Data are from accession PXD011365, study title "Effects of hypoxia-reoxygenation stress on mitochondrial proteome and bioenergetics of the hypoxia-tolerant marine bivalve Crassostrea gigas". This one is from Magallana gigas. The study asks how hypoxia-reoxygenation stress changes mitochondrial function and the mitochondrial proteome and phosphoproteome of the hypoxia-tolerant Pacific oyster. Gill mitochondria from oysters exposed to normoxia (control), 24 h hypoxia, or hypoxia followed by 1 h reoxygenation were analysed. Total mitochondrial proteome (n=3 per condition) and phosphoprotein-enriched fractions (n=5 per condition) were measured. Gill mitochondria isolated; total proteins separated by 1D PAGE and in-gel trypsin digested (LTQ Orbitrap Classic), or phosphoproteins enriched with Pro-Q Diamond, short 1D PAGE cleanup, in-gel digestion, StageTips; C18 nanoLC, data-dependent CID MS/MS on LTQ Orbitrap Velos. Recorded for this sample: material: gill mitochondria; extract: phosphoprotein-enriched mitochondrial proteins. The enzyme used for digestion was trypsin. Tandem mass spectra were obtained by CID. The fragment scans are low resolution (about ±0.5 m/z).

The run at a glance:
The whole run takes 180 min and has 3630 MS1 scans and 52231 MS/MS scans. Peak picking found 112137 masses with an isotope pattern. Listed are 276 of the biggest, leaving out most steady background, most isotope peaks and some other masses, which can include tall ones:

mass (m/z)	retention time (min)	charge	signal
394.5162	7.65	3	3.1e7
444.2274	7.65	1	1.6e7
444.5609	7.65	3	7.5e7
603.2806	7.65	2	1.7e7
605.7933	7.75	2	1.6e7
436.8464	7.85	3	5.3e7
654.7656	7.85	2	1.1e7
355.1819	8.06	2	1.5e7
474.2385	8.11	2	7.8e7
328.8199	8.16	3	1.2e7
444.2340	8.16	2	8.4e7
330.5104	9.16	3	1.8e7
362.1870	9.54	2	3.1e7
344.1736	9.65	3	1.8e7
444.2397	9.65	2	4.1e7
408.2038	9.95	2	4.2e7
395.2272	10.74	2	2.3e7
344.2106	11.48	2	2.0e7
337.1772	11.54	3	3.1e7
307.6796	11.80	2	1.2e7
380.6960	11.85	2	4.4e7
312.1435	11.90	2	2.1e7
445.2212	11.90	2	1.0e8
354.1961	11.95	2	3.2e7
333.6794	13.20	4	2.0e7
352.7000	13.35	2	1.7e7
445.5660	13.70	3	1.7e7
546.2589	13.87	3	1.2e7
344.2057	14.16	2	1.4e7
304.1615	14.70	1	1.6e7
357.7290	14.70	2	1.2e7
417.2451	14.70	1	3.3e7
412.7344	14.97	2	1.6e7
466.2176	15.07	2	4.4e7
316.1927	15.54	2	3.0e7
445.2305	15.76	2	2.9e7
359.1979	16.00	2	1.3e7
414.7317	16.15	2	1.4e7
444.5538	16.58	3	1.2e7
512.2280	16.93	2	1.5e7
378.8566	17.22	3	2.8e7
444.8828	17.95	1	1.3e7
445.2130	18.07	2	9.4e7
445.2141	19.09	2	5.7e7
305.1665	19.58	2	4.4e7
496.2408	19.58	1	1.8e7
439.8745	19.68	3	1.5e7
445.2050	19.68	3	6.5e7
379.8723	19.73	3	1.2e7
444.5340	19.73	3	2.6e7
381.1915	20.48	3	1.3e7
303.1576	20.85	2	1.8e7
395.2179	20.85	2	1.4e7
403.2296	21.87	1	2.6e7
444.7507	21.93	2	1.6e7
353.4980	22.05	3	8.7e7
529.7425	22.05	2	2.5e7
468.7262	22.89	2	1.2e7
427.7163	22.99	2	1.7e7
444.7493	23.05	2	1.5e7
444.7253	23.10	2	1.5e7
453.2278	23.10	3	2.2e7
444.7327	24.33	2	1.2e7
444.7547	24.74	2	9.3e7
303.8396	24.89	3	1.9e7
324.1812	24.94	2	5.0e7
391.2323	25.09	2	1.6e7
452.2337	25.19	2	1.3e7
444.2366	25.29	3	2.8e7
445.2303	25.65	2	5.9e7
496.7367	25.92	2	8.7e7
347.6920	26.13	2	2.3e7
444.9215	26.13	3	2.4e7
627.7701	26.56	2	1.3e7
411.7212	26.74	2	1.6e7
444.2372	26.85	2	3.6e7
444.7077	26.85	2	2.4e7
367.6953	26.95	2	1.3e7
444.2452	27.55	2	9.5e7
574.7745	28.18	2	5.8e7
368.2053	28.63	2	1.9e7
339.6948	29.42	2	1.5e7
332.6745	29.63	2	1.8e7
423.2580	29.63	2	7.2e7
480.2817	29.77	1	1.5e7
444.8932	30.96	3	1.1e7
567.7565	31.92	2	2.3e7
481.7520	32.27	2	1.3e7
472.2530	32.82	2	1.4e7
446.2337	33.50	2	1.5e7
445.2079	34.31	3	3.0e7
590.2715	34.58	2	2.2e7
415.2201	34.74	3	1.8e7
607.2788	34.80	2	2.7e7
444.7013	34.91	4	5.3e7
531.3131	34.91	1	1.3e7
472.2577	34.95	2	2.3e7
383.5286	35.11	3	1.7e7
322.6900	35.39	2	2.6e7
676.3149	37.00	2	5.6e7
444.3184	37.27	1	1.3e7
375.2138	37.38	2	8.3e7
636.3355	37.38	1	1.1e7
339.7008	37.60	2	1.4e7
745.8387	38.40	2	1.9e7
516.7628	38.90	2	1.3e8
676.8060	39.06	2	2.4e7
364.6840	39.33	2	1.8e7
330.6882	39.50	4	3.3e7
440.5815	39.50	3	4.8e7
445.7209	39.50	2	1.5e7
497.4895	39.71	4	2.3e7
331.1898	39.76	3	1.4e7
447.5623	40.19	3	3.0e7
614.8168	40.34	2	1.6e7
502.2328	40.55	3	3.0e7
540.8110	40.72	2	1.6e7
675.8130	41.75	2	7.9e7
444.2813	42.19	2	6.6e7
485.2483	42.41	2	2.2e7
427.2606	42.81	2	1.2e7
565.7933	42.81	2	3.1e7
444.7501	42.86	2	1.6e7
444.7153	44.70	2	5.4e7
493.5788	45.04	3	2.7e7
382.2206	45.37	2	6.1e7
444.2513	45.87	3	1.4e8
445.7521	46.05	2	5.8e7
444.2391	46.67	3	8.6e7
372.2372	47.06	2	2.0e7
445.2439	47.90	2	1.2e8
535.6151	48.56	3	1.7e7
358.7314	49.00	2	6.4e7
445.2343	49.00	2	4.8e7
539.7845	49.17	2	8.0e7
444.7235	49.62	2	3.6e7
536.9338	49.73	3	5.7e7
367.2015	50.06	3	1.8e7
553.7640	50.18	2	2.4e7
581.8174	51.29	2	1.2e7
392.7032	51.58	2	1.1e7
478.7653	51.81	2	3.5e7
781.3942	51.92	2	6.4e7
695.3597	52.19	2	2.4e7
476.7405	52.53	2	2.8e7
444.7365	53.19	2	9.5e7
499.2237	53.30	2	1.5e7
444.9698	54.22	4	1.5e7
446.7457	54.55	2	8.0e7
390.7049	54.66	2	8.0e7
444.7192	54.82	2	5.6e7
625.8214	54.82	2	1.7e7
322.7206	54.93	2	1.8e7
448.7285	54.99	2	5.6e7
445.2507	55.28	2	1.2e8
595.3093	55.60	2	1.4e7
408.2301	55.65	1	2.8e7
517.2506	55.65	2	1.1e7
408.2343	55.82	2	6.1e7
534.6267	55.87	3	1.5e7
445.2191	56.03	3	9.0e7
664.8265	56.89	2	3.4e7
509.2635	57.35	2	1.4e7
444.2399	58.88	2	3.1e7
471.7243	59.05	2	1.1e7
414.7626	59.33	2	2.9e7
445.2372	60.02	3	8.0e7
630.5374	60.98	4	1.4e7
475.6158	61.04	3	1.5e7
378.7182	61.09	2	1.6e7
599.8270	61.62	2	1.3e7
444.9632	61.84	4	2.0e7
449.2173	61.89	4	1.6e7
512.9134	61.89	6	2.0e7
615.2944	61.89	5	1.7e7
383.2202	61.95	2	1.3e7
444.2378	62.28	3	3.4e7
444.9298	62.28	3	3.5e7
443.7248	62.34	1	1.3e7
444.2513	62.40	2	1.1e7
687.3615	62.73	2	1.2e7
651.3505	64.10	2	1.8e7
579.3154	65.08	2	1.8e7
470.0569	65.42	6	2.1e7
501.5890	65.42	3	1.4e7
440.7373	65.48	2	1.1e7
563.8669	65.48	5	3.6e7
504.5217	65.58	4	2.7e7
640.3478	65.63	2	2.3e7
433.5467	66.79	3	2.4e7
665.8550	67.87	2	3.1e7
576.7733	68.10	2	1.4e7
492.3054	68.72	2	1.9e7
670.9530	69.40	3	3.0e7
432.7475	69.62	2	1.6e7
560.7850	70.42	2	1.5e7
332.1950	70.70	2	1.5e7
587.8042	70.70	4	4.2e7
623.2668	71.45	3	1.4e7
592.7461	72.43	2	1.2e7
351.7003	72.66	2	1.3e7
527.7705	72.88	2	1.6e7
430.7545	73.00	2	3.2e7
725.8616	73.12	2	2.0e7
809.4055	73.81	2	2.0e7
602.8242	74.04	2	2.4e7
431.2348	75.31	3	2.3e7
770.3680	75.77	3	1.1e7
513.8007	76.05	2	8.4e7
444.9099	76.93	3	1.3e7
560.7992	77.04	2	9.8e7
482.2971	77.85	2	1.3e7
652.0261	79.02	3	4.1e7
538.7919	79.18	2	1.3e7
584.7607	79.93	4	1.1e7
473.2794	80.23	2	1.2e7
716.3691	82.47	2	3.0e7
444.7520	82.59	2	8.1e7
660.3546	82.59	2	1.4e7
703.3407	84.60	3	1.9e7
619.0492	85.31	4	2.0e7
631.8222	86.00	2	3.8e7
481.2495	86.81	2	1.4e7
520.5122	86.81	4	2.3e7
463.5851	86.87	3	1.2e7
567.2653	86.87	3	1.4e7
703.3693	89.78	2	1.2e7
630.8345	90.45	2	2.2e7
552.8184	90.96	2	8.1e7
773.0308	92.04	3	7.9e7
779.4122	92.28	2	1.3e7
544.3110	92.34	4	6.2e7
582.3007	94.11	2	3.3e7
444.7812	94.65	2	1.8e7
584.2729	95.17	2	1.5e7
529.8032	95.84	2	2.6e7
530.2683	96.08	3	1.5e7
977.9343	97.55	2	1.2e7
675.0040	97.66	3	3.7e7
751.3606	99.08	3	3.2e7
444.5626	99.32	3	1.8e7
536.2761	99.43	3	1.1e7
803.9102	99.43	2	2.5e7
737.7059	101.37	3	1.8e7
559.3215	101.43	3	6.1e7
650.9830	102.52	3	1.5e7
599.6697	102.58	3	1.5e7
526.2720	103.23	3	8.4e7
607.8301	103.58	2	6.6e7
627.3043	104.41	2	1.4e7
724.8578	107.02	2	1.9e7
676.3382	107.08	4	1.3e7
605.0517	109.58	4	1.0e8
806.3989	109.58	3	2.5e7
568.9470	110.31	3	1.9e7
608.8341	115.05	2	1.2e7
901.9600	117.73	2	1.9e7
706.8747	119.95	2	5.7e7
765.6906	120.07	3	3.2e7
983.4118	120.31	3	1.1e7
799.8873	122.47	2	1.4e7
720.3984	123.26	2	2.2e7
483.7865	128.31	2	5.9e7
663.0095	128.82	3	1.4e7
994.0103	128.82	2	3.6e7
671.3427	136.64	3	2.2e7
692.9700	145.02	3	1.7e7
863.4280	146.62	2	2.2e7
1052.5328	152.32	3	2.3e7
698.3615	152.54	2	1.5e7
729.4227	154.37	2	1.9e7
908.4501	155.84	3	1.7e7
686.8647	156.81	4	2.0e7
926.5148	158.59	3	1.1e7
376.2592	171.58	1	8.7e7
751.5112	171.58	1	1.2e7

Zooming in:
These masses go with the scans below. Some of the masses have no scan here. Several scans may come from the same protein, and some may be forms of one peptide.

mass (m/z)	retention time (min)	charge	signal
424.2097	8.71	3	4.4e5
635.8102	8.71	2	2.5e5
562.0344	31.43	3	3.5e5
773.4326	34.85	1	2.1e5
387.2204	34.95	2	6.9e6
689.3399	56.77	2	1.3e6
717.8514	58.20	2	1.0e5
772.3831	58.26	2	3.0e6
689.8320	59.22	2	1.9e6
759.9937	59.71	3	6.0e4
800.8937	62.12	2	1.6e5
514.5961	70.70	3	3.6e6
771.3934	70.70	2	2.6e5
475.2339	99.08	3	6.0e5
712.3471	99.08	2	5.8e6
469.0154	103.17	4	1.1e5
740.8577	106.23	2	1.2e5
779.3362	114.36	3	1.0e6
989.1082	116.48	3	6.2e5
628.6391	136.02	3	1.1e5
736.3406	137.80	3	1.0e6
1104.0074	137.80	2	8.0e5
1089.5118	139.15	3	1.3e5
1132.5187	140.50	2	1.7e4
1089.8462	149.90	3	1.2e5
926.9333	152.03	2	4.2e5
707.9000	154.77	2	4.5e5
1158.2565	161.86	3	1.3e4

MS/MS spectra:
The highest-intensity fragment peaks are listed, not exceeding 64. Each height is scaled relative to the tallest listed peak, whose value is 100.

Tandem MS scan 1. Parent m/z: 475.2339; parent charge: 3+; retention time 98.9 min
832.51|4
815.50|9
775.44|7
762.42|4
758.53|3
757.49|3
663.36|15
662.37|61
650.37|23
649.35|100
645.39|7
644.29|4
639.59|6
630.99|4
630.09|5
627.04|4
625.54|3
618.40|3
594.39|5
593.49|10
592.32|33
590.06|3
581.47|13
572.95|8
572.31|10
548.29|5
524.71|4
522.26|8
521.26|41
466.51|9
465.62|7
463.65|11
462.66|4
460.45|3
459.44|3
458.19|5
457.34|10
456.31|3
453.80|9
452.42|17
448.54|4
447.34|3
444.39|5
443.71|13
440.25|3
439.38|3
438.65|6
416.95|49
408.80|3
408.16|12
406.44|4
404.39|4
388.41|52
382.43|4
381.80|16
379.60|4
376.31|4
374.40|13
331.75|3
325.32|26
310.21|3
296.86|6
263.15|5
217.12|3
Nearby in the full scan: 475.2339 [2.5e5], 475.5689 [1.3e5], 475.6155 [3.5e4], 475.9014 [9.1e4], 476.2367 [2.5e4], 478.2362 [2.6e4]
Proposed sequence: FDLTANLGADC(cam)VK 99%
Peak annotations: b2 at 263.15, y6^2+ at 325.32, b3 at 376.31, y7^2+ at 381.80, b7^2+ at 388.41, b8^2+ at 416.95, b9^2+ at 452.42, y4 at 521.26, y4 13C at 522.26, b5 at 548.29, y11-H2O^2+ at 572.31, y11^2+ at 581.47, y5 at 592.32, y5 13C at 593.49, y6 at 649.35, y6 13C at 650.37, b6 at 662.37, b6 13C at 663.36, y7 at 762.42, b7 at 775.44, b8 at 832.51

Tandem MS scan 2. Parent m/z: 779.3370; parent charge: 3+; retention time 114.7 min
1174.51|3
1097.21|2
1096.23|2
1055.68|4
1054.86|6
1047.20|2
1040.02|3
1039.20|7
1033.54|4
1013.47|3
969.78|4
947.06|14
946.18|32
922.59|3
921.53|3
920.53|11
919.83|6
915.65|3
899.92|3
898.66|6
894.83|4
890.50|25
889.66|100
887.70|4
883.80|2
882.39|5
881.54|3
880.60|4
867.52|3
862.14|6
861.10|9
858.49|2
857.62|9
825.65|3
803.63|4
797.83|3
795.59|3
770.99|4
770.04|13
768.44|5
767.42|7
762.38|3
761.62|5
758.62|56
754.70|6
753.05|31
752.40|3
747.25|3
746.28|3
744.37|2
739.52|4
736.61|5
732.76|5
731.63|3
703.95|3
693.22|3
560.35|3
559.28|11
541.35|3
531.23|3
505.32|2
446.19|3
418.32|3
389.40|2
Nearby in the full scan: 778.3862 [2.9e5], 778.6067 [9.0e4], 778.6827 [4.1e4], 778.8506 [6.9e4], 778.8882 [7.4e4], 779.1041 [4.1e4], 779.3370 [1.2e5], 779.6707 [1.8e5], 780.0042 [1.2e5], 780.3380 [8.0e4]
Proposed sequence: not identified

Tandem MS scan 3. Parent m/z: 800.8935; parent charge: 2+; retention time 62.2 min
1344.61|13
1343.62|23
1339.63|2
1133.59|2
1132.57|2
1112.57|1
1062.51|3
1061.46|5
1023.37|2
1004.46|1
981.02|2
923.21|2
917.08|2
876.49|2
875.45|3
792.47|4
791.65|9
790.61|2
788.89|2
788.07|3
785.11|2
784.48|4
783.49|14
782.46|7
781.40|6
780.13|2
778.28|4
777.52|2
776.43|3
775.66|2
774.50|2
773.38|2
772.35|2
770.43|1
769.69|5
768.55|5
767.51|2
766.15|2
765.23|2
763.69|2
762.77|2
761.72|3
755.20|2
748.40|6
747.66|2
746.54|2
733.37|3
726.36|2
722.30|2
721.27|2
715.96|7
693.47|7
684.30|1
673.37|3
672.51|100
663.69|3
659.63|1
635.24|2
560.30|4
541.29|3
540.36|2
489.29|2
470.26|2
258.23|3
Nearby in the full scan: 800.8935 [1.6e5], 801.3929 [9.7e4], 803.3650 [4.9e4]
Proposed sequence: (cam)-ISPNAGEESVANIDK 85%; or something else 15%
Peak annotations: b2 at 258.23, y4 at 489.29, b5 at 540.36, y5 at 560.30, y13^2+ at 672.51, y14^2+ at 715.96, b7 at 726.36, y7 at 746.54, parent-H2O^2+ at 791.65, y8 at 875.45, y8 13C at 876.49, y10 at 1061.46, y10 13C at 1062.51, y11 at 1132.57, y11 13C at 1133.59, b13 at 1339.63, y13 at 1343.62, y13 13C at 1344.61

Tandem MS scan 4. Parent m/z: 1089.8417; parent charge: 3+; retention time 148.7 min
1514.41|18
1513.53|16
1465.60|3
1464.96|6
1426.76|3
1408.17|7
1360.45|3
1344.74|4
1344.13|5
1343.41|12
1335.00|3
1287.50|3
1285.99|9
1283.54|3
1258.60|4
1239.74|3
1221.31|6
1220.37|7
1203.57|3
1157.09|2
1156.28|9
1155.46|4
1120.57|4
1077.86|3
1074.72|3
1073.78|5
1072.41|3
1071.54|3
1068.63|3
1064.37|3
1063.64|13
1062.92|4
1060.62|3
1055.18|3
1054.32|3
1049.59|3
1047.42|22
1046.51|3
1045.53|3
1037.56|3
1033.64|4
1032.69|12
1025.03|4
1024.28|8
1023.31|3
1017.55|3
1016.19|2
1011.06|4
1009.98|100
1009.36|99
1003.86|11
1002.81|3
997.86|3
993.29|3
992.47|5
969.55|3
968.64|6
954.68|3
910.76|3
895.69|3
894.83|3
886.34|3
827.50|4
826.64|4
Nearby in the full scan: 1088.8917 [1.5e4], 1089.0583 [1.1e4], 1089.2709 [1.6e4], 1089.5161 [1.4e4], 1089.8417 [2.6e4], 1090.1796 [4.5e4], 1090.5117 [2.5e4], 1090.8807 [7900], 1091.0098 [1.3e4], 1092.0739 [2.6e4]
Proposed sequence: AGLPNEDMEFVQ(deam)FHPTGIYGAGC(cam)LITEGSR 85%; or AGLPN(deam)EDMEFVQFHPTGIYGAGC(cam)LITEGSR 5%
Same sequence; the site is what is uncertain.
Peak annotations (first sequence): y9 at 992.47, y9 13C at 993.29, y27-H2O^3+ or y27-NH3^3+ at 1003.86, y27^3+ at 1009.36, y28^3+ at 1047.42, y10 at 1063.64, y11 at 1120.57, y21^2+ at 1156.28, b11 at 1203.57, y12 at 1283.54, y23^2+ at 1285.99, y24^2+ at 1343.41, y27^2+ at 1513.53

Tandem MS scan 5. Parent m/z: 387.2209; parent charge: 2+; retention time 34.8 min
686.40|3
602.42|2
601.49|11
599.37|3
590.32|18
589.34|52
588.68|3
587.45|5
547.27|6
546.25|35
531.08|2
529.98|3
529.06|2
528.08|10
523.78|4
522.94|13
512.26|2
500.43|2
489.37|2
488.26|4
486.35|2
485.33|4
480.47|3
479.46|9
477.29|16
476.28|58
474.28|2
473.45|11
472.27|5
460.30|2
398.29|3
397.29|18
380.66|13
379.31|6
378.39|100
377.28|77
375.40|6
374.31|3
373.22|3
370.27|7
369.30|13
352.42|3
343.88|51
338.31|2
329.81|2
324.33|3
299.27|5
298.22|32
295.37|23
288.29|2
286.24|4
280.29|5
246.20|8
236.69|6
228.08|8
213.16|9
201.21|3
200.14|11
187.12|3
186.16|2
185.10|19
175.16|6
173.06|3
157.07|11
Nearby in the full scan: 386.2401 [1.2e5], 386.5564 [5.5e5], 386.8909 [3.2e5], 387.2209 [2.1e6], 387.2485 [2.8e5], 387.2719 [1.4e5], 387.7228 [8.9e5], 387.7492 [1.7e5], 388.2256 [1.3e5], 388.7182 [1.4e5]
Proposed sequence: SPLVMAR 99%
Peak annotations: a2 or y1-H2O at 157.07, y1 at 175.16, b2 at 185.10, y2-H2O at 228.08, y2 at 246.20, y5^2+ at 295.37, b3 at 298.22, y6^2+ at 343.88, a4 at 369.30, y3 at 377.28, parent-H2O^2+ at 378.39, b4 at 397.29, b4 13C at 398.29, y4 at 476.28, y4 13C at 477.29, y5 at 589.34, y5 13C at 590.32, b6 at 599.37, y6 at 686.40

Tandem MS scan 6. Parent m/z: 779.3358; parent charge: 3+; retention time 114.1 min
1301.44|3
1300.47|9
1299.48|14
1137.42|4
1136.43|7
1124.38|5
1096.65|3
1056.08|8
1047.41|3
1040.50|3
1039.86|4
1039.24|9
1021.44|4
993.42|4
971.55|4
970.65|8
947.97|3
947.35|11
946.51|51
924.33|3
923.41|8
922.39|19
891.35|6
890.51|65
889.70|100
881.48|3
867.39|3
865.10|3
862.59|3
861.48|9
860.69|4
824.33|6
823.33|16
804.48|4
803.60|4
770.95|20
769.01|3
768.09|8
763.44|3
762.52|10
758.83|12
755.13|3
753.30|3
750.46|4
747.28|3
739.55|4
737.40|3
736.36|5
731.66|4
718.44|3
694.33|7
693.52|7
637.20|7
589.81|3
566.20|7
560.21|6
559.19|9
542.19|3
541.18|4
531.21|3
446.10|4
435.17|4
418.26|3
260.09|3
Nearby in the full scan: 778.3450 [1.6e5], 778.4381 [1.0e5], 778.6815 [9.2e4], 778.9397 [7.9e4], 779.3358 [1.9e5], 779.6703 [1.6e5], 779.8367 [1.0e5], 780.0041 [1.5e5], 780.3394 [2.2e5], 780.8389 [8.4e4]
Proposed sequence: unidentified

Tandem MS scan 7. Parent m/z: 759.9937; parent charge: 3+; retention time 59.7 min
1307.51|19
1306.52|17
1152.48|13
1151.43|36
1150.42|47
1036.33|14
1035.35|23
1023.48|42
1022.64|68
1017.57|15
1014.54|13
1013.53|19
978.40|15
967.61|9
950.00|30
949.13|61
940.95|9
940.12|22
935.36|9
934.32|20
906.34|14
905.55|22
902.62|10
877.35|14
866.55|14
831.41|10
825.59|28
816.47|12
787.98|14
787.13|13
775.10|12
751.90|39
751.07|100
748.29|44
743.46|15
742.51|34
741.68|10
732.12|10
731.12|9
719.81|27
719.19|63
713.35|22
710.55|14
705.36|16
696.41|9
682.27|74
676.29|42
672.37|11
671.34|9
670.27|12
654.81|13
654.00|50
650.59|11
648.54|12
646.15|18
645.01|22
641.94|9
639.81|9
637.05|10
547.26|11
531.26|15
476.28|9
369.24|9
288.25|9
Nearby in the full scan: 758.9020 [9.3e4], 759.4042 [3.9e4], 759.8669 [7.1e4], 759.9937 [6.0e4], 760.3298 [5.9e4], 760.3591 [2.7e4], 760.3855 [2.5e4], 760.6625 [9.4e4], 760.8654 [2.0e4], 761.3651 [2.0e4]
Proposed sequence: AYFSC(cam)TSAHTC(pam)TGDGTAMVAR 85%; or something else 15%
Peak annotations: y4 at 476.28, y5 at 547.26, b11-H2O^2+ at 641.94, y6 at 648.54, y19^3+ at 682.27, y7 at 705.36, y15^2+ at 775.10, y16^2+ at 825.59, b16^2+ at 866.55, y9 at 877.35, y17^2+ at 905.55, y18^2+ at 949.13, b18^2+ at 967.61, y10 at 978.40, y19^2+ at 1022.64

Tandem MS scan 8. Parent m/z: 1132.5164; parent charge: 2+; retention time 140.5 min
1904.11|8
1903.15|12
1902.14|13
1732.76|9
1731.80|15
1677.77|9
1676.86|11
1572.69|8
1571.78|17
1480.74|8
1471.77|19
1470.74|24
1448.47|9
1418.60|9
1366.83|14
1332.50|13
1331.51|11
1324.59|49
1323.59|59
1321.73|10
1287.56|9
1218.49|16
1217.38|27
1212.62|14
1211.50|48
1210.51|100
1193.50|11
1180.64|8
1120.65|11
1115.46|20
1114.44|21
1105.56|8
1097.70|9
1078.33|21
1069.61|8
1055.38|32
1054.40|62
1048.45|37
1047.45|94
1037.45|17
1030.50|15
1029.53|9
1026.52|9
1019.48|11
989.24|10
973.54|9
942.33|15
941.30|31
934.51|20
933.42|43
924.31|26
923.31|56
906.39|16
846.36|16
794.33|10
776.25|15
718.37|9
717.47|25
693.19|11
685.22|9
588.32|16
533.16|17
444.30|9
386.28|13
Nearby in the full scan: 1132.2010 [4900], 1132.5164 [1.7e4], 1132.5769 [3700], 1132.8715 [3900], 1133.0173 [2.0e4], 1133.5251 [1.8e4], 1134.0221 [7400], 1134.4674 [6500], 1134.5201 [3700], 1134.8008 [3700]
Proposed sequence: (cam)-VNDFC(cam)TFLYNSEEGSVLGR 70%; or something else 30%
Peak annotations: y4 at 444.30, b4 at 533.16, y6 at 588.32, b5 at 693.19, y7 at 717.47, y7 13C at 718.37, b6-H2O at 776.25, b6 at 794.33, y8 at 846.36, b7-H2O at 923.31, y9 at 933.42, y9 13C at 934.51, b7 at 941.30, b7 13C at 942.33, b8-NH3 at 1037.45, y10 at 1047.45, y10 13C at 1048.45, b8 at 1054.40, b8 13C at 1055.38, y11-NH3 at 1193.50, y11 at 1210.51, y11 13C at 1211.50, b9 at 1217.38, b9 13C at 1218.49, y12 at 1323.59, y12 13C at 1324.59, b10 at 1331.51, b11 at 1418.60, y13 at 1470.74, y13 13C at 1471.77, y14 at 1571.78, y14 13C at 1572.69, y15 at 1731.80, y15 13C at 1732.76

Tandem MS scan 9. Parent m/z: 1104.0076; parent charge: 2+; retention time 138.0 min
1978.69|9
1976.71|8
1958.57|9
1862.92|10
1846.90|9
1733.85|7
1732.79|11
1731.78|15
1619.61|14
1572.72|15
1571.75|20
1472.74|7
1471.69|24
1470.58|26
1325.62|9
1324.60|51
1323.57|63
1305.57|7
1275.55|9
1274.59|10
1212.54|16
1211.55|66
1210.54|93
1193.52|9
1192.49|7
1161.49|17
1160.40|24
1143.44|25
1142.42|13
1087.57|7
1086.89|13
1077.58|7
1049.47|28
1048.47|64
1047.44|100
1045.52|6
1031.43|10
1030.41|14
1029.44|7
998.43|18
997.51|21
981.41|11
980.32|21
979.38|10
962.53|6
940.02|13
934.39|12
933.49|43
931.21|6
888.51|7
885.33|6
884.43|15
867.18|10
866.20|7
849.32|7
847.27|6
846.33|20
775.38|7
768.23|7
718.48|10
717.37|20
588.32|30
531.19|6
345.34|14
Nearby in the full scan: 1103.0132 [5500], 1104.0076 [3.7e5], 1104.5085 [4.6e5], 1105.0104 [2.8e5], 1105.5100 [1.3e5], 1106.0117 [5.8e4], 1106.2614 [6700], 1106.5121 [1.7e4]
Proposed sequence: VNDFC(cam)TFLYNSEEGSVLGR 99%
Peak annotations: y3 at 345.34, y5 at 531.19, y6 at 588.32, y7 at 717.37, y7 13C at 718.48, y8 at 846.33, y8 13C at 847.27, b7-NH3 at 867.18, b7 at 884.43, b7 13C at 885.33, y9 at 933.49, y9 13C at 934.39, y16^2+ at 940.02, b8-H2O at 979.38, b8-NH3 at 980.32, b8-NH3 13C at 981.41, b8 at 997.51, y10-H2O at 1029.44, y10-NH3 at 1030.41, y10-NH3 13C at 1031.43, y18-H2O^2+ at 1045.52, y10 at 1047.44, y10 13C at 1048.47, b9-H2O at 1142.42, b9-NH3 at 1143.44, b9 at 1160.40, b9 13C at 1161.49, y11-H2O at 1192.49, y11-NH3 at 1193.52, y11 at 1210.54, y11 13C at 1211.55, b10 at 1274.59, b10 13C at 1275.55, y12-H2O at 1305.57, y12 at 1323.57, y12 13C at 1324.60, y13 at 1470.58, y13 13C at 1471.69, y14 at 1571.75, y14 13C at 1572.72, b13 at 1619.61, y15 at 1731.78, y15 13C at 1732.79, b16 at 1862.92

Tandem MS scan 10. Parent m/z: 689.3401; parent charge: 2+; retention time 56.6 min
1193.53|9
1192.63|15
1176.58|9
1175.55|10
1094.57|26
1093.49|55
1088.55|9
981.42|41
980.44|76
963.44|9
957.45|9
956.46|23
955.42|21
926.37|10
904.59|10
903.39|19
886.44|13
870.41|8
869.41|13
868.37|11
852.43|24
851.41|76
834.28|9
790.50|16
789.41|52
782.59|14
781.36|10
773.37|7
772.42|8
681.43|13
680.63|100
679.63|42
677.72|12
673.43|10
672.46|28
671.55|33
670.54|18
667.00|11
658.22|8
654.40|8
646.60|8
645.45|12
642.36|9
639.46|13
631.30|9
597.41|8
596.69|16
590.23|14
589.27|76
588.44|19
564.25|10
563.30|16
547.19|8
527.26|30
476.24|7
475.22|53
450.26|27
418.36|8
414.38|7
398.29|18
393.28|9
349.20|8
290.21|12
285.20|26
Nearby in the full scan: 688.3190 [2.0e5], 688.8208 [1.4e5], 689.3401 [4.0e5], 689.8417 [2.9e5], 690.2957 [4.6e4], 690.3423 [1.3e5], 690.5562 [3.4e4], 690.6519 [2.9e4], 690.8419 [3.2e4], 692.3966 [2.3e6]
Proposed sequence: GQVIEYVNGQDR 99%
Peak annotations: b3 at 285.20, y2 at 290.21, b4 at 398.29, y3 at 418.36, y4 at 475.22, y4 13C at 476.24, b5 at 527.26, y9^2+ at 547.19, y5 at 589.27, y5 13C at 590.23, parent-H2O^2+ at 680.63, b7-NH3 at 772.42, b7 at 789.41, b7 13C at 790.50, y7 at 851.41, y7 13C at 852.43, b8-NH3 at 886.44, b8 at 903.39, y8-NH3 at 963.44, y8 at 980.44, y8 13C at 981.42, b10 at 1088.55, y9 at 1093.49, y9 13C at 1094.57, y10-NH3 or a11 at 1175.55, y10 at 1192.63, y10 13C at 1193.53

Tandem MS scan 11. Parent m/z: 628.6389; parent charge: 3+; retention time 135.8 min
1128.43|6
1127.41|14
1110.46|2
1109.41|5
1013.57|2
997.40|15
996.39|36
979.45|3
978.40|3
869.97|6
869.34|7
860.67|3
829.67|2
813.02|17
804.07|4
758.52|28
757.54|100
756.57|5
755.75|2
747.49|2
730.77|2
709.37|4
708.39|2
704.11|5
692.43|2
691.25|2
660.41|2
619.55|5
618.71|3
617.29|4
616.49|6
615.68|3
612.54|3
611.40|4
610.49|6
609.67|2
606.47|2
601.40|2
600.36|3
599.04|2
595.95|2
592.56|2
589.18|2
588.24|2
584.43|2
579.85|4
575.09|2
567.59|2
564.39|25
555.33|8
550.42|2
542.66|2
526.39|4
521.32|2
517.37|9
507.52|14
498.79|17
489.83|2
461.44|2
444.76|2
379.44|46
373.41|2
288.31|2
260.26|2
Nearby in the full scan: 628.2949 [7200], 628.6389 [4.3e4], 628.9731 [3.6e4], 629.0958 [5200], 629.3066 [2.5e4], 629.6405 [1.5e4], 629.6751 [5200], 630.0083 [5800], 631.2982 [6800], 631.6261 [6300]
Proposed sequence: QQTFGFDDGMPC(pam)ILLK 40%; or something else 60%
Peak annotations: y3 at 373.41, y6^2+ at 379.44, b9^2+ at 498.79, b10-H2O^2+ at 555.33, b10^2+ at 564.39, y10^2+ at 588.24, y5 at 660.41, b6 at 709.37, b13^2+ at 756.57, y6 at 757.54, y6 13C at 758.52, b14^2+ at 813.02, b9-H2O at 978.40, b9 at 996.39, b9 13C at 997.40, b10-H2O at 1109.41, b10 at 1127.41, b10 13C at 1128.43

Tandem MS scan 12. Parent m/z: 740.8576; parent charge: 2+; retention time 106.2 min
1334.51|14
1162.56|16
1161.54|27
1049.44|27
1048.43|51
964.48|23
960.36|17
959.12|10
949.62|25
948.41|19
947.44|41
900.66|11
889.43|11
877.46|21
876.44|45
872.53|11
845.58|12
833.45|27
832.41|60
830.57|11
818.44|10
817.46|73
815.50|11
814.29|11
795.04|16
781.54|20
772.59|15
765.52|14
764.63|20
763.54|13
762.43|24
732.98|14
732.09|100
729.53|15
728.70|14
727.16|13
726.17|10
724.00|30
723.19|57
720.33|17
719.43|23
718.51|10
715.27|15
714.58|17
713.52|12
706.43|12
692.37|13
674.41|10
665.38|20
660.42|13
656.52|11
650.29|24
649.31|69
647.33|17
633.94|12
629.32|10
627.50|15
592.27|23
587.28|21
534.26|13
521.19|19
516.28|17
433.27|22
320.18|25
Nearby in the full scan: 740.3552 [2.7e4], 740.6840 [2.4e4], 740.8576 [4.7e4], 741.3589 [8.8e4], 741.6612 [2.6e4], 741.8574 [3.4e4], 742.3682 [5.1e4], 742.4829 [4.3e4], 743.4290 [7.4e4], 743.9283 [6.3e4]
Compared with scan 1, this peptide measures about 57.02 Da heavier. Recurring here: that scan's y4, y5, y6 and y7. Moved by the same mass: that scan's b2 to 320.18, b3 to 433.27, b6 to 719.43, b7 to 832.41, b8 to 889.43.
Proposed sequence: (cam)-FDLTANLGADC(cam)VK 70%; or something else 30%
Peak annotations: b2 at 320.18, b3 at 433.27, b4-H2O at 516.28, y4 at 521.19, b4 at 534.26, b5-H2O at 587.28, y5 at 592.27, y6 at 649.31, y6 13C at 650.29, b6 at 719.43, parent-H2O^2+ at 732.09, y7 at 762.43, y7 13C at 763.54, b7 at 832.41, b7 13C at 833.45, y8 at 876.44, y8 13C at 877.46, b8 at 889.43, y9 at 947.44, y9 13C at 948.41, b9 at 960.36, y10 at 1048.43, y10 13C at 1049.44, y11 at 1161.54, y11 13C at 1162.56, b12 at 1334.51

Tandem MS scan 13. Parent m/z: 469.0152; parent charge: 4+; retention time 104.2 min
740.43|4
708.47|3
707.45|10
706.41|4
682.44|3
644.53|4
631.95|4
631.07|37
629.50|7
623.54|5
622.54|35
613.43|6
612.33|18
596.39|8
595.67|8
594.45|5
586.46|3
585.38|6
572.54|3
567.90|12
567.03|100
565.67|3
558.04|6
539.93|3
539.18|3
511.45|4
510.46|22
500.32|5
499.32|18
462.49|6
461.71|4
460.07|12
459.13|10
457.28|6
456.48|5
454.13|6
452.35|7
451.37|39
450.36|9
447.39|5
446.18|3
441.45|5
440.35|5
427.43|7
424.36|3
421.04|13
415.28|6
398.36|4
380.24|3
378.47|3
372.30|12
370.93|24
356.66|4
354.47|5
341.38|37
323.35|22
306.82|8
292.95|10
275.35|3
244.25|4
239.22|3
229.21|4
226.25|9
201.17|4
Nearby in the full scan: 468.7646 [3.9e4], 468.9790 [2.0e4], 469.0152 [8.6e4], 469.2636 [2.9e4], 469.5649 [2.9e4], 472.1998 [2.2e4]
Proposed sequence: DHVFLQLSHLPPEVLK picked at isotope +1 99%
Peak annotations: b5^2+ at 306.82, y3-H2O at 341.38, b6^2+ at 370.93, y11^3+ at 421.04, b4 at 499.32, b4 13C at 500.32, y9^2+ at 510.46, y10^2+ at 567.03, y5 at 585.38, b10^2+ at 595.67, b5 at 612.33, b5 13C at 613.43, y11^2+ at 631.07, y6 at 682.44, b6 at 740.43

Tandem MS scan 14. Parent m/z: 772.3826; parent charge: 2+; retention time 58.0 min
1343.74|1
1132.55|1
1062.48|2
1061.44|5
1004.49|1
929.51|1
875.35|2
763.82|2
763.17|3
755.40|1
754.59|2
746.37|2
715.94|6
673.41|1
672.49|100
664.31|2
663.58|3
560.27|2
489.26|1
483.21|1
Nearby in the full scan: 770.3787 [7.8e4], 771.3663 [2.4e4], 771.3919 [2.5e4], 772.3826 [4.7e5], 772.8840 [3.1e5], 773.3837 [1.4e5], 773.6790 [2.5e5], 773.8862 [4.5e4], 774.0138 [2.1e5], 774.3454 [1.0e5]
Relative to scan 3, this peptide measures about 57.02 Da lighter. Shared peaks include that scan's y4, y5, y8, y10, y13^2+ and y14^2+. Shifted by that mass: scan 3's b5 to 483.21.
Proposed sequence: ISPNAGEESVANIDK 99%
Peak annotations: b5 at 483.21, y4 at 489.26, y5 at 560.27, y13^2+ at 672.49, y14^2+ at 715.94, parent-H2O^2+ at 763.17, y8 at 875.35, y10 at 1061.44, y10 13C at 1062.48

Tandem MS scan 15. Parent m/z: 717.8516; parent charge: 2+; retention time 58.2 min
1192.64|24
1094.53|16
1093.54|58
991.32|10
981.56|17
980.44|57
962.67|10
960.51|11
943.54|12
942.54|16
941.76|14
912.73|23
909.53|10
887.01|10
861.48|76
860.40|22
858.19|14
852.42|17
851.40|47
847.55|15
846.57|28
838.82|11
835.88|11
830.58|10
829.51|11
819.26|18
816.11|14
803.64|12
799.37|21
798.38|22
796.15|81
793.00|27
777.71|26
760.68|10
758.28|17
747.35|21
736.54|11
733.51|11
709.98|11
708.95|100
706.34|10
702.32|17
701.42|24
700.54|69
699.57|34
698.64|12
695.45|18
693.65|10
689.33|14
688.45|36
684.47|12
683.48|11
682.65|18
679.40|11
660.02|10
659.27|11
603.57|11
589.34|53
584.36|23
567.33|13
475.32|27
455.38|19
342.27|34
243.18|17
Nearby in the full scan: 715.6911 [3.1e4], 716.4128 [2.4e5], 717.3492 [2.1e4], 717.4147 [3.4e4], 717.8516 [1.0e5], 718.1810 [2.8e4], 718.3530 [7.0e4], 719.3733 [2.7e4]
Against scan 10, this peptide measures about 57.02 Da heavier. The peaks in common include that scan's y4, y5, y7, y8, y9 and y10. Shifted by that mass: scan 10's b3 to 342.27, b4 to 455.38, b5 to 584.36, b7 to 846.57, b8 to 960.51.
Proposed sequence: (cam)-GQVIEYVNGQDR 60%; or something else 40%
Peak annotations: b2 at 243.18, b3 at 342.27, b4 at 455.38, y4 at 475.32, b5-NH3 at 567.33, b5 at 584.36, y5 at 589.34, y6 at 688.45, y6 13C at 689.33, parent-H2O^2+ at 708.95, b6 at 747.35, b7-NH3 at 829.51, b7 at 846.57, b7 13C at 847.55, y7 at 851.40, y7 13C at 852.42, b8-H2O at 942.54, b8 at 960.51, y8 at 980.44, y8 13C at 981.56, y9 at 1093.54, y9 13C at 1094.53, y10 at 1192.64

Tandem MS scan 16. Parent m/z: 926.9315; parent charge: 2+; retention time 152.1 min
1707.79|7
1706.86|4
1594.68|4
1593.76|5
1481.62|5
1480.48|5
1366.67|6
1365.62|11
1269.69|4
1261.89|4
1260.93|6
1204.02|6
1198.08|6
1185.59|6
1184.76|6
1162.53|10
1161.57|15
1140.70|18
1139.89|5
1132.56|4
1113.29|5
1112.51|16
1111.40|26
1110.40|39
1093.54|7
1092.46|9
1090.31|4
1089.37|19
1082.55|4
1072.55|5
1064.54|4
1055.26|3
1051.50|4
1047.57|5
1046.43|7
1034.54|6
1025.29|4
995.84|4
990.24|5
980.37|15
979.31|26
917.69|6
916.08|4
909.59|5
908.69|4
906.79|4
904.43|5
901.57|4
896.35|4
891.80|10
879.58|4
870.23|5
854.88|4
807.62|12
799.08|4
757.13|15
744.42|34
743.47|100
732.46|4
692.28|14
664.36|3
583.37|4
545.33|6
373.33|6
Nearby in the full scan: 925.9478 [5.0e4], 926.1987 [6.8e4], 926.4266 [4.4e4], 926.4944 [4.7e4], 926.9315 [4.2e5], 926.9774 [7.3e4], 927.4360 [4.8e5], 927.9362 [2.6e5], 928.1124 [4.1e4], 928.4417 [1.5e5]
Proposed sequence: (pyro)-QQTFGFDDGMPC(cam)ILLK 99%
Peak annotations: y3 at 373.33, b5 at 545.33, a6 at 664.36, b6 at 692.28, y6 at 743.47, y6 13C at 744.42, y13^2+ at 757.13, y14^2+ at 807.62, b8-H2O at 904.43, b9 at 979.31, b9 13C at 980.37, y9 at 1046.43, y9 13C at 1047.57, b10-H2O at 1092.46, b10-H2O 13C at 1093.54, b10 at 1110.40, b10 13C at 1111.40, y10 at 1161.57, y10 13C at 1162.53, y12 at 1365.62, y12 13C at 1366.67, b13 at 1480.48, b13 13C at 1481.62, b14 at 1593.76, b14 13C at 1594.68, b15 at 1706.86

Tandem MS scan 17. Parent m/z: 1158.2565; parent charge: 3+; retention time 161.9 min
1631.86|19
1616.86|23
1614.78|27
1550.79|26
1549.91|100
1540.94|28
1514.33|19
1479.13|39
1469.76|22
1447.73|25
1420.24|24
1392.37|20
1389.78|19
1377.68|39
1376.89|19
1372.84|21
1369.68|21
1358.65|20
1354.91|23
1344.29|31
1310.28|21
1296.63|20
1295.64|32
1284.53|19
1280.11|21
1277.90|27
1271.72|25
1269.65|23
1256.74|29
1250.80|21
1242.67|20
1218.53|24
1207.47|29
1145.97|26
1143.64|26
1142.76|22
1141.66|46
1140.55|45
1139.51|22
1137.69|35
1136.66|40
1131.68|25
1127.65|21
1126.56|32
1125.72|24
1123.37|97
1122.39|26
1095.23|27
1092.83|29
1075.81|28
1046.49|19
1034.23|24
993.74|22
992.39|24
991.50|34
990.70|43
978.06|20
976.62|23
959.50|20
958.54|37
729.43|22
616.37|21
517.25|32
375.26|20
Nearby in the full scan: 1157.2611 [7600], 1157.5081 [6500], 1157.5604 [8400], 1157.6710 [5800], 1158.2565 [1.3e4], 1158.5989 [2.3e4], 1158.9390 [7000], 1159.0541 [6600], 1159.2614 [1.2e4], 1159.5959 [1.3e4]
Proposed sequence: GM(ox)IWNTDLVETLELQNLMVNALQTIVAAEAR 90%
Peak annotations: y3 at 375.26, y5 at 517.25, y6 at 616.37, y7 at 729.43, y9 at 958.54, y9 13C at 959.50, y18^2+ at 978.06, b9 at 1046.49, y11-NH3 at 1125.72, y12 at 1256.74, b24^2+ at 1372.84, y25^2+ at 1377.68, b12 at 1389.78, y14-NH3 or b26-H2O^2+ at 1469.76, b26^2+ at 1479.13, b27^2+ at 1514.33, b28-H2O^2+ at 1540.94, b28^2+ at 1549.91, b14-NH3 or b29^2+ at 1614.78, b14 at 1631.86

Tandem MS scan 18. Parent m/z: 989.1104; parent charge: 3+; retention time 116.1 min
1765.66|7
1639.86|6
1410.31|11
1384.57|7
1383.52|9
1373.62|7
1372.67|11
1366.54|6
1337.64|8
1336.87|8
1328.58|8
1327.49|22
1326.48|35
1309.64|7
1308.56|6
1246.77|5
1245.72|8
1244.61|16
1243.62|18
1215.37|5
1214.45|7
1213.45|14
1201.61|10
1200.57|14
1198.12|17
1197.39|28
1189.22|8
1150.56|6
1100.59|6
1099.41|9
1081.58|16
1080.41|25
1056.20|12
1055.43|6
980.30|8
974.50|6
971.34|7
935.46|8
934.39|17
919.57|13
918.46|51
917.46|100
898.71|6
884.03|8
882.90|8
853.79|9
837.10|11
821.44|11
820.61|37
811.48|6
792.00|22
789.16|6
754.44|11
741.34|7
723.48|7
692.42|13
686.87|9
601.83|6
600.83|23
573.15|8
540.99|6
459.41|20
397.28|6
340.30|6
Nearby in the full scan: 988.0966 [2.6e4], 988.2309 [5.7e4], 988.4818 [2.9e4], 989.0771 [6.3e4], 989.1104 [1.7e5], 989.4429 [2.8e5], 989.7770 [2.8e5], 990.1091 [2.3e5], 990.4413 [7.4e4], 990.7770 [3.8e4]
Proposed sequence: C(cam)EGEN(-nh3)PADKDNIGPIEYYPQGGFHFK 75%; or something else 25%
Peak annotations: y8^2+ at 459.41, b5 at 573.15, y11^2+ at 686.87, y6 at 692.42, b7 at 741.34, y13^2+ at 792.00, y14-H2O^2+ at 811.48, y14^2+ at 820.61, y8 at 917.46, y8 13C at 918.46, b17-H2O^2+ or y16^2+ at 934.39, y18^2+ at 1055.43, y9 at 1080.41, y9 13C at 1081.58, b10 at 1099.41, b10 13C at 1100.59, y21^2+ at 1197.39, b11 at 1213.45, b11 13C at 1214.45, y10 at 1243.62, y10 13C at 1244.61, b12-H2O at 1308.56, b12 at 1326.48, b12 13C at 1327.49, b24^2+ at 1336.87, b13-NH3 at 1366.54, y11 at 1372.67, y11 13C at 1373.62, b13 at 1383.52, b13 13C at 1384.57, b25^2+ at 1410.31, y14 at 1639.86

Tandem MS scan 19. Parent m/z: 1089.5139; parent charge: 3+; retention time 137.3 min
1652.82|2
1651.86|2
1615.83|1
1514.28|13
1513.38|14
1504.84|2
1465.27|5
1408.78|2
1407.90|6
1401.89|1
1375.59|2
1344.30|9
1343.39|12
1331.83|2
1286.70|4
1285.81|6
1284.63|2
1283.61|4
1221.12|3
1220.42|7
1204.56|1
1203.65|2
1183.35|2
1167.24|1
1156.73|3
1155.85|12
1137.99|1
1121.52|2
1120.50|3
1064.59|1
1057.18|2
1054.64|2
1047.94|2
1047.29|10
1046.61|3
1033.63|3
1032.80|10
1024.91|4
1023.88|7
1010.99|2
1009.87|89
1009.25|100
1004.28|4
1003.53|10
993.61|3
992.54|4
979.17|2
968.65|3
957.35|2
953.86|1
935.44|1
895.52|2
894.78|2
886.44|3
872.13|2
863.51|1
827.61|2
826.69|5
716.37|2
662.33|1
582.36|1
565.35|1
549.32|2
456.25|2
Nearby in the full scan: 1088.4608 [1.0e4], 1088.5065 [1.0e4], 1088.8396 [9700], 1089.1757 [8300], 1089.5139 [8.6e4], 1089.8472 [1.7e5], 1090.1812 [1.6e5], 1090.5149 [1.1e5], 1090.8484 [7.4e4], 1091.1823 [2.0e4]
Relative to scan 4, the neutral mass is about 0.98 Da lighter. Recurring here: scan 4's y11, y12, y21^2+, y23^2+, y24^2+, y27^2+, y27^3+ and y28^3+.
Proposed sequence: AGLPNEDMEFVQFHPTGIYGAGC(cam)LITEGSR 99%
Peak annotations: y5 at 549.32, y16^2+ at 826.69, b9 at 957.35, y18^2+ at 968.65, y27-H2O^3+ or y27-NH3^3+ at 1003.53, y27^3+ at 1009.25, y19^2+ at 1032.80, y10-NH3 at 1046.61, y28^3+ at 1047.29, y11 at 1120.50, y11 13C at 1121.52, y21^2+ at 1155.85, b11 at 1203.65, b11 13C at 1204.56, y22^2+ at 1220.42, y12 at 1283.61, y12 13C at 1284.63, y23^2+ at 1285.81, y24^2+ at 1343.39, y25^2+ at 1407.90, y27^2+ at 1513.38, y16 at 1651.86, y16 13C at 1652.82

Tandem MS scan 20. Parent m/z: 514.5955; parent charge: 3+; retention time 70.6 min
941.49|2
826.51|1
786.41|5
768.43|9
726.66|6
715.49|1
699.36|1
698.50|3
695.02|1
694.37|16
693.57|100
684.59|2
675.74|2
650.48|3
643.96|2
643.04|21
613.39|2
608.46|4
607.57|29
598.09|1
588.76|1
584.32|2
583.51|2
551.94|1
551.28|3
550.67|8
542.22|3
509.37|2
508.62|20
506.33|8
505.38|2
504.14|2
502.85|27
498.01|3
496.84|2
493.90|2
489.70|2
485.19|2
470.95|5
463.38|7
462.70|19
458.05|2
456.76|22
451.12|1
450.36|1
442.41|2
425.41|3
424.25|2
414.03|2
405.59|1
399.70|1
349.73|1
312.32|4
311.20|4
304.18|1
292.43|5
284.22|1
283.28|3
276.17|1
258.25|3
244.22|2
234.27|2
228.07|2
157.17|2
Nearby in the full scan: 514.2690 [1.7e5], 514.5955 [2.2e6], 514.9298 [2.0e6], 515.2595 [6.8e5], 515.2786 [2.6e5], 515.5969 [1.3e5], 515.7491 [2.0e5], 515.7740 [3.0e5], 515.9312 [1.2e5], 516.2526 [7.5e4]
Proposed sequence: GVTALC(cam)LEDGTIHR 99%
Peak annotations: b3 at 258.25, y5^2+ at 292.43, b4-H2O at 311.20, y3 at 425.41, b5 at 442.41, y12^3+ or y8-NH3^2+ at 462.70, y8^2+ at 470.95, b11-H2O^2+ or y9^2+ at 550.67, y5 at 583.51, y10^2+ at 607.57, y11^2+ at 643.04, y12^2+ at 693.57, y6 at 698.50, y6 13C at 699.36

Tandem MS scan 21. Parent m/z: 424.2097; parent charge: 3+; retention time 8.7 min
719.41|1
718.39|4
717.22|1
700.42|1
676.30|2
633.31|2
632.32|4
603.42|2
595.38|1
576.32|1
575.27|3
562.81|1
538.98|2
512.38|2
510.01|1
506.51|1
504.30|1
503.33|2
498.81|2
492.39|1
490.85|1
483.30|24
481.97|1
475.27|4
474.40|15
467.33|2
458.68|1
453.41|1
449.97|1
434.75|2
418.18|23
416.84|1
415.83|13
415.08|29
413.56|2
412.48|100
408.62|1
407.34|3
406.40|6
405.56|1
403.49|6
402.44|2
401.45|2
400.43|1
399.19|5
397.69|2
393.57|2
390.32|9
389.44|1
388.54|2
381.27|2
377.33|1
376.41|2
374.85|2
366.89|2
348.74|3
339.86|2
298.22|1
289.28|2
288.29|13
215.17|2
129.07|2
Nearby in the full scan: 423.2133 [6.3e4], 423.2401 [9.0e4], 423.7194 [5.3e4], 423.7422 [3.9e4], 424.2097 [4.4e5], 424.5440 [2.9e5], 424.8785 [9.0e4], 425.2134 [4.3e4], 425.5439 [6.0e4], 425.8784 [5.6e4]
Proposed sequence: HANGSQTTADIR 98%
Peak annotations: y2 at 288.29, b7^2+ at 348.74, b8-H2O^2+ at 390.32, b8^2+ at 399.19, parent-H2O^3+ at 418.18, y4 at 474.40, y4 13C at 475.27, b10-H2O^2+ at 483.30, y5 at 575.27, y5 13C at 576.32

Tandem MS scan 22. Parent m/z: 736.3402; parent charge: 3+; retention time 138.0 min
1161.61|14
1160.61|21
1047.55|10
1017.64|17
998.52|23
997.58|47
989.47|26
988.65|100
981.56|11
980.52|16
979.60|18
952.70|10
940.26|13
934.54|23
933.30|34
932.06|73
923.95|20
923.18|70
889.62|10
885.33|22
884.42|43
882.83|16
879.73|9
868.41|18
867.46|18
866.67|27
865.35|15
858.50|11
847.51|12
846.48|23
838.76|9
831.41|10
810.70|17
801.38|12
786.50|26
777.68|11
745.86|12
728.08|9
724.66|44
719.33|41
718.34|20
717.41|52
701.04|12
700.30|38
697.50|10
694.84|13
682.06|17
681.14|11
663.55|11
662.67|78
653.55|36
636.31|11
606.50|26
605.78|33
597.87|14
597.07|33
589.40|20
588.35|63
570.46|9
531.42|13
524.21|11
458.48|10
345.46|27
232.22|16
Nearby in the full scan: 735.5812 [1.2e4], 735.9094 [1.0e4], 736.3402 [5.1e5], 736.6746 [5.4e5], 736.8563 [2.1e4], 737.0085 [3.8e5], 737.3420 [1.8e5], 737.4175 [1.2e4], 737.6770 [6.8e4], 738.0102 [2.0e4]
The same neutral mass as scan 9, at another charge and at about the same time. The peaks in common include scan 9's b7, b9, y5, y6, y7, y8, y10 and y16^2+.
Proposed sequence: VNDFC(cam)TFLYNSEEGSVLGR 99%
Peak annotations: y2 at 232.22, y10^2+ at 524.21, y5 at 531.42, y6 at 588.35, y6 13C at 589.40, y11^2+ at 605.78, b5 at 636.31, y12^2+ at 662.67, y7 at 717.41, y7 13C at 718.34, b6-H2O at 719.33, b12^2+ at 745.86, y14^2+ at 786.50, b13-H2O^2+ at 801.38, b13^2+ at 810.70, y8 at 846.48, y8 13C at 847.51, y15^2+ at 866.67, b7 at 884.42, b7 13C at 885.33, b16-H2O^2+ at 923.18, b16^2+ at 932.06, y16^2+ at 940.26, b17-H2O^2+ or b8-H2O at 979.60, b17^2+ at 988.65, y17^2+ or b8 at 997.58, y10 at 1047.55, b9 at 1160.61, b9 13C at 1161.61

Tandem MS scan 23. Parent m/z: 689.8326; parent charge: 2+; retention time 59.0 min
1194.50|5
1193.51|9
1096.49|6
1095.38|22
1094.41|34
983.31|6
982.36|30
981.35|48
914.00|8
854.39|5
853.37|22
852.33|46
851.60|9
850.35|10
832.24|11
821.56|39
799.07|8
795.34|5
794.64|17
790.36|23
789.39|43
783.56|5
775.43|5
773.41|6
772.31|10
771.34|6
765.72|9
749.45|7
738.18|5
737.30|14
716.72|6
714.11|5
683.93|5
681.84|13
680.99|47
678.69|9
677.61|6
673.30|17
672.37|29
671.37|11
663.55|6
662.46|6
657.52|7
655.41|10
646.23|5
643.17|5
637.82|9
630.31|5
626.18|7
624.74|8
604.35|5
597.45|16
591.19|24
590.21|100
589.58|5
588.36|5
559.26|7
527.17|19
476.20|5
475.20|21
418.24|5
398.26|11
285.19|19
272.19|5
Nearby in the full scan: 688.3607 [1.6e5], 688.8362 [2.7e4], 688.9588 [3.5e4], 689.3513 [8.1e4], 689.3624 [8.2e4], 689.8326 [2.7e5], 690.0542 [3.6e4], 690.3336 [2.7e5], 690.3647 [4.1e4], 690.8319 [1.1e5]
Relative to scan 10, this peptide measures about 0.98 Da heavier. Recurring here: that scan's b3, b4, b5, b7, y3 and y4.
Proposed sequence: GQVIEYVN(deam)GQDR 95%
Peak annotations: y2-H2O at 272.19, b3 at 285.19, b4 at 398.26, y3 at 418.24, y4 at 475.20, y4 13C at 476.20, b5 at 527.17, y5 at 590.21, y5 13C at 591.19, y10^2+ at 597.45, y6-H2O at 671.37, b6-H2O at 672.37, parent-H2O^2+ at 680.99, b7-H2O at 771.34, b7-NH3 at 772.31, b7-NH3 13C at 773.41, b7 at 789.39, b7 13C at 790.36, y7 at 852.33, y7 13C at 853.37, y8 at 981.35, y8 13C at 982.36, y9 at 1094.41, y9 13C at 1095.38, y10 at 1193.51, y10 13C at 1194.50

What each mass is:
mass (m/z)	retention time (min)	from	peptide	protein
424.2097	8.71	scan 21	HANGSQTTADIR	Succinate dehydrogenase [ubiquinone] flavoprotein subunit, mitochondrial (A0A8W8N2K5)
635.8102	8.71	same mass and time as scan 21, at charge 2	HANGSQTTADIR	Succinate dehydrogenase [ubiquinone] flavoprotein subunit, mitochondrial (A0A8W8N2K5)
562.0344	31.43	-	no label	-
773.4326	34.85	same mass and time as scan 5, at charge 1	SPLVMAR	Putative sodium/potassium-transporting ATPase subunit beta-2 (K1R7J6)
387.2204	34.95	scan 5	SPLVMAR	Putative sodium/potassium-transporting ATPase subunit beta-2 (K1R7J6)
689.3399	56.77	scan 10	GQVIEYVNGQDR	Succinate dehydrogenase [ubiquinone] flavoprotein subunit, mitochondrial (A0A8W8N2K5)
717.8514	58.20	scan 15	(cam)-GQVIEYVNGQDR (uncertain)	Succinate dehydrogenase [ubiquinone] flavoprotein subunit, mitochondrial (A0A8W8N2K5), if the peptide is right
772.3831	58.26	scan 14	ISPNAGEESVANIDK	Succinate dehydrogenase [ubiquinone] flavoprotein subunit, mitochondrial (A0A8W8N2K5)
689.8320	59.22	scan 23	GQVIEYVN(deam)GQDR	Succinate dehydrogenase [ubiquinone] flavoprotein subunit, mitochondrial (A0A8W8N2K5)
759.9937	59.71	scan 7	AYFSC(cam)TSAHTC(pam)TGDGTAMVAR	Succinate dehydrogenase [ubiquinone] flavoprotein subunit, mitochondrial (A0A8W8N2K5)
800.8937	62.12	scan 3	(cam)-ISPNAGEESVANIDK	Succinate dehydrogenase [ubiquinone] flavoprotein subunit, mitochondrial (A0A8W8N2K5)
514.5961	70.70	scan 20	GVTALC(cam)LEDGTIHR	Succinate dehydrogenase [ubiquinone] flavoprotein subunit, mitochondrial (A0A8W8N2K5)
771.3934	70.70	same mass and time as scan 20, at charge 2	GVTALC(cam)LEDGTIHR	Succinate dehydrogenase [ubiquinone] flavoprotein subunit, mitochondrial (A0A8W8N2K5)
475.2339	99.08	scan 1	FDLTANLGADC(cam)VK	Putative sodium/potassium-transporting ATPase subunit beta-2 (K1R7J6)
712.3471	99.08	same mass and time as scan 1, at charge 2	FDLTANLGADC(cam)VK	Putative sodium/potassium-transporting ATPase subunit beta-2 (K1R7J6)
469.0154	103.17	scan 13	DHVFLQLSHLPPEVLK picked at isotope +1	Succinate dehydrogenase [ubiquinone] flavoprotein subunit, mitochondrial (A0A8W8N2K5)
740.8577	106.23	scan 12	(cam)-FDLTANLGADC(cam)VK (uncertain)	Putative sodium/potassium-transporting ATPase subunit beta-2 (K1R7J6), if the peptide is right
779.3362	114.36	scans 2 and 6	no label	-
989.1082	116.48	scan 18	C(cam)EGEN(-nh3)PADKDNIGPIEYYPQGGFHFK (uncertain)	Putative sodium/potassium-transporting ATPase subunit beta-2 (K1R7J6), if the peptide is right
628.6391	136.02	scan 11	QQTFGFDDGMPC(pam)ILLK (only a guess)	Putative sodium/potassium-transporting ATPase subunit beta-2 (K1R7J6), if the peptide is right
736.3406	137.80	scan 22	VNDFC(cam)TFLYNSEEGSVLGR	Putative sodium/potassium-transporting ATPase subunit beta-2 (K1R7J6)
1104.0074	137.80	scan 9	VNDFC(cam)TFLYNSEEGSVLGR	Putative sodium/potassium-transporting ATPase subunit beta-2 (K1R7J6)
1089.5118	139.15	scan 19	AGLPNEDMEFVQFHPTGIYGAGC(cam)LITEGSR	Succinate dehydrogenase [ubiquinone] flavoprotein subunit, mitochondrial (A0A8W8N2K5)
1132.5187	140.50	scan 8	(cam)-VNDFC(cam)TFLYNSEEGSVLGR (uncertain)	Putative sodium/potassium-transporting ATPase subunit beta-2 (K1R7J6), if the peptide is right
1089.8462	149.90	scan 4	AGLPNEDMEFVQ(deam)FHPTGIYGAGC(cam)LITEGSR (site uncertain)	Succinate dehydrogenase [ubiquinone] flavoprotein subunit, mitochondrial (A0A8W8N2K5)
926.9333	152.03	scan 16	(pyro)-QQTFGFDDGMPC(cam)ILLK	Putative sodium/potassium-transporting ATPase subunit beta-2 (K1R7J6)
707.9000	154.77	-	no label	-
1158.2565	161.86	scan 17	GM(ox)IWNTDLVETLELQNLMVNALQTIVAAEAR	a variant or close relative of Succinate dehydrogenase [ubiquinone] flavoprotein subunit, mitochondrial (A0A8W8N2K5)

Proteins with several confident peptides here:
- Scans 1, 5, 9, 16 and 22: 4 peptides of Putative sodium/potassium-transporting ATPase subunit beta-2 (CGI_10028508, K1R7J6, Magallana gigas). These scans cover residues 26-44, 169-197 and 268-274 of its 313 residues. Scans 8, 11, 12 and 18 may belong here too.
- Scans 3, 4, 7, 10, 13, 14, 17, 19, 20, 21 and 23: 8 peptides of Succinate dehydrogenase [ubiquinone] flavoprotein subunit, mitochondrial (A0A8W8N2K5, Magallana gigas) or of its close relatives. Scan 15 may belong here too.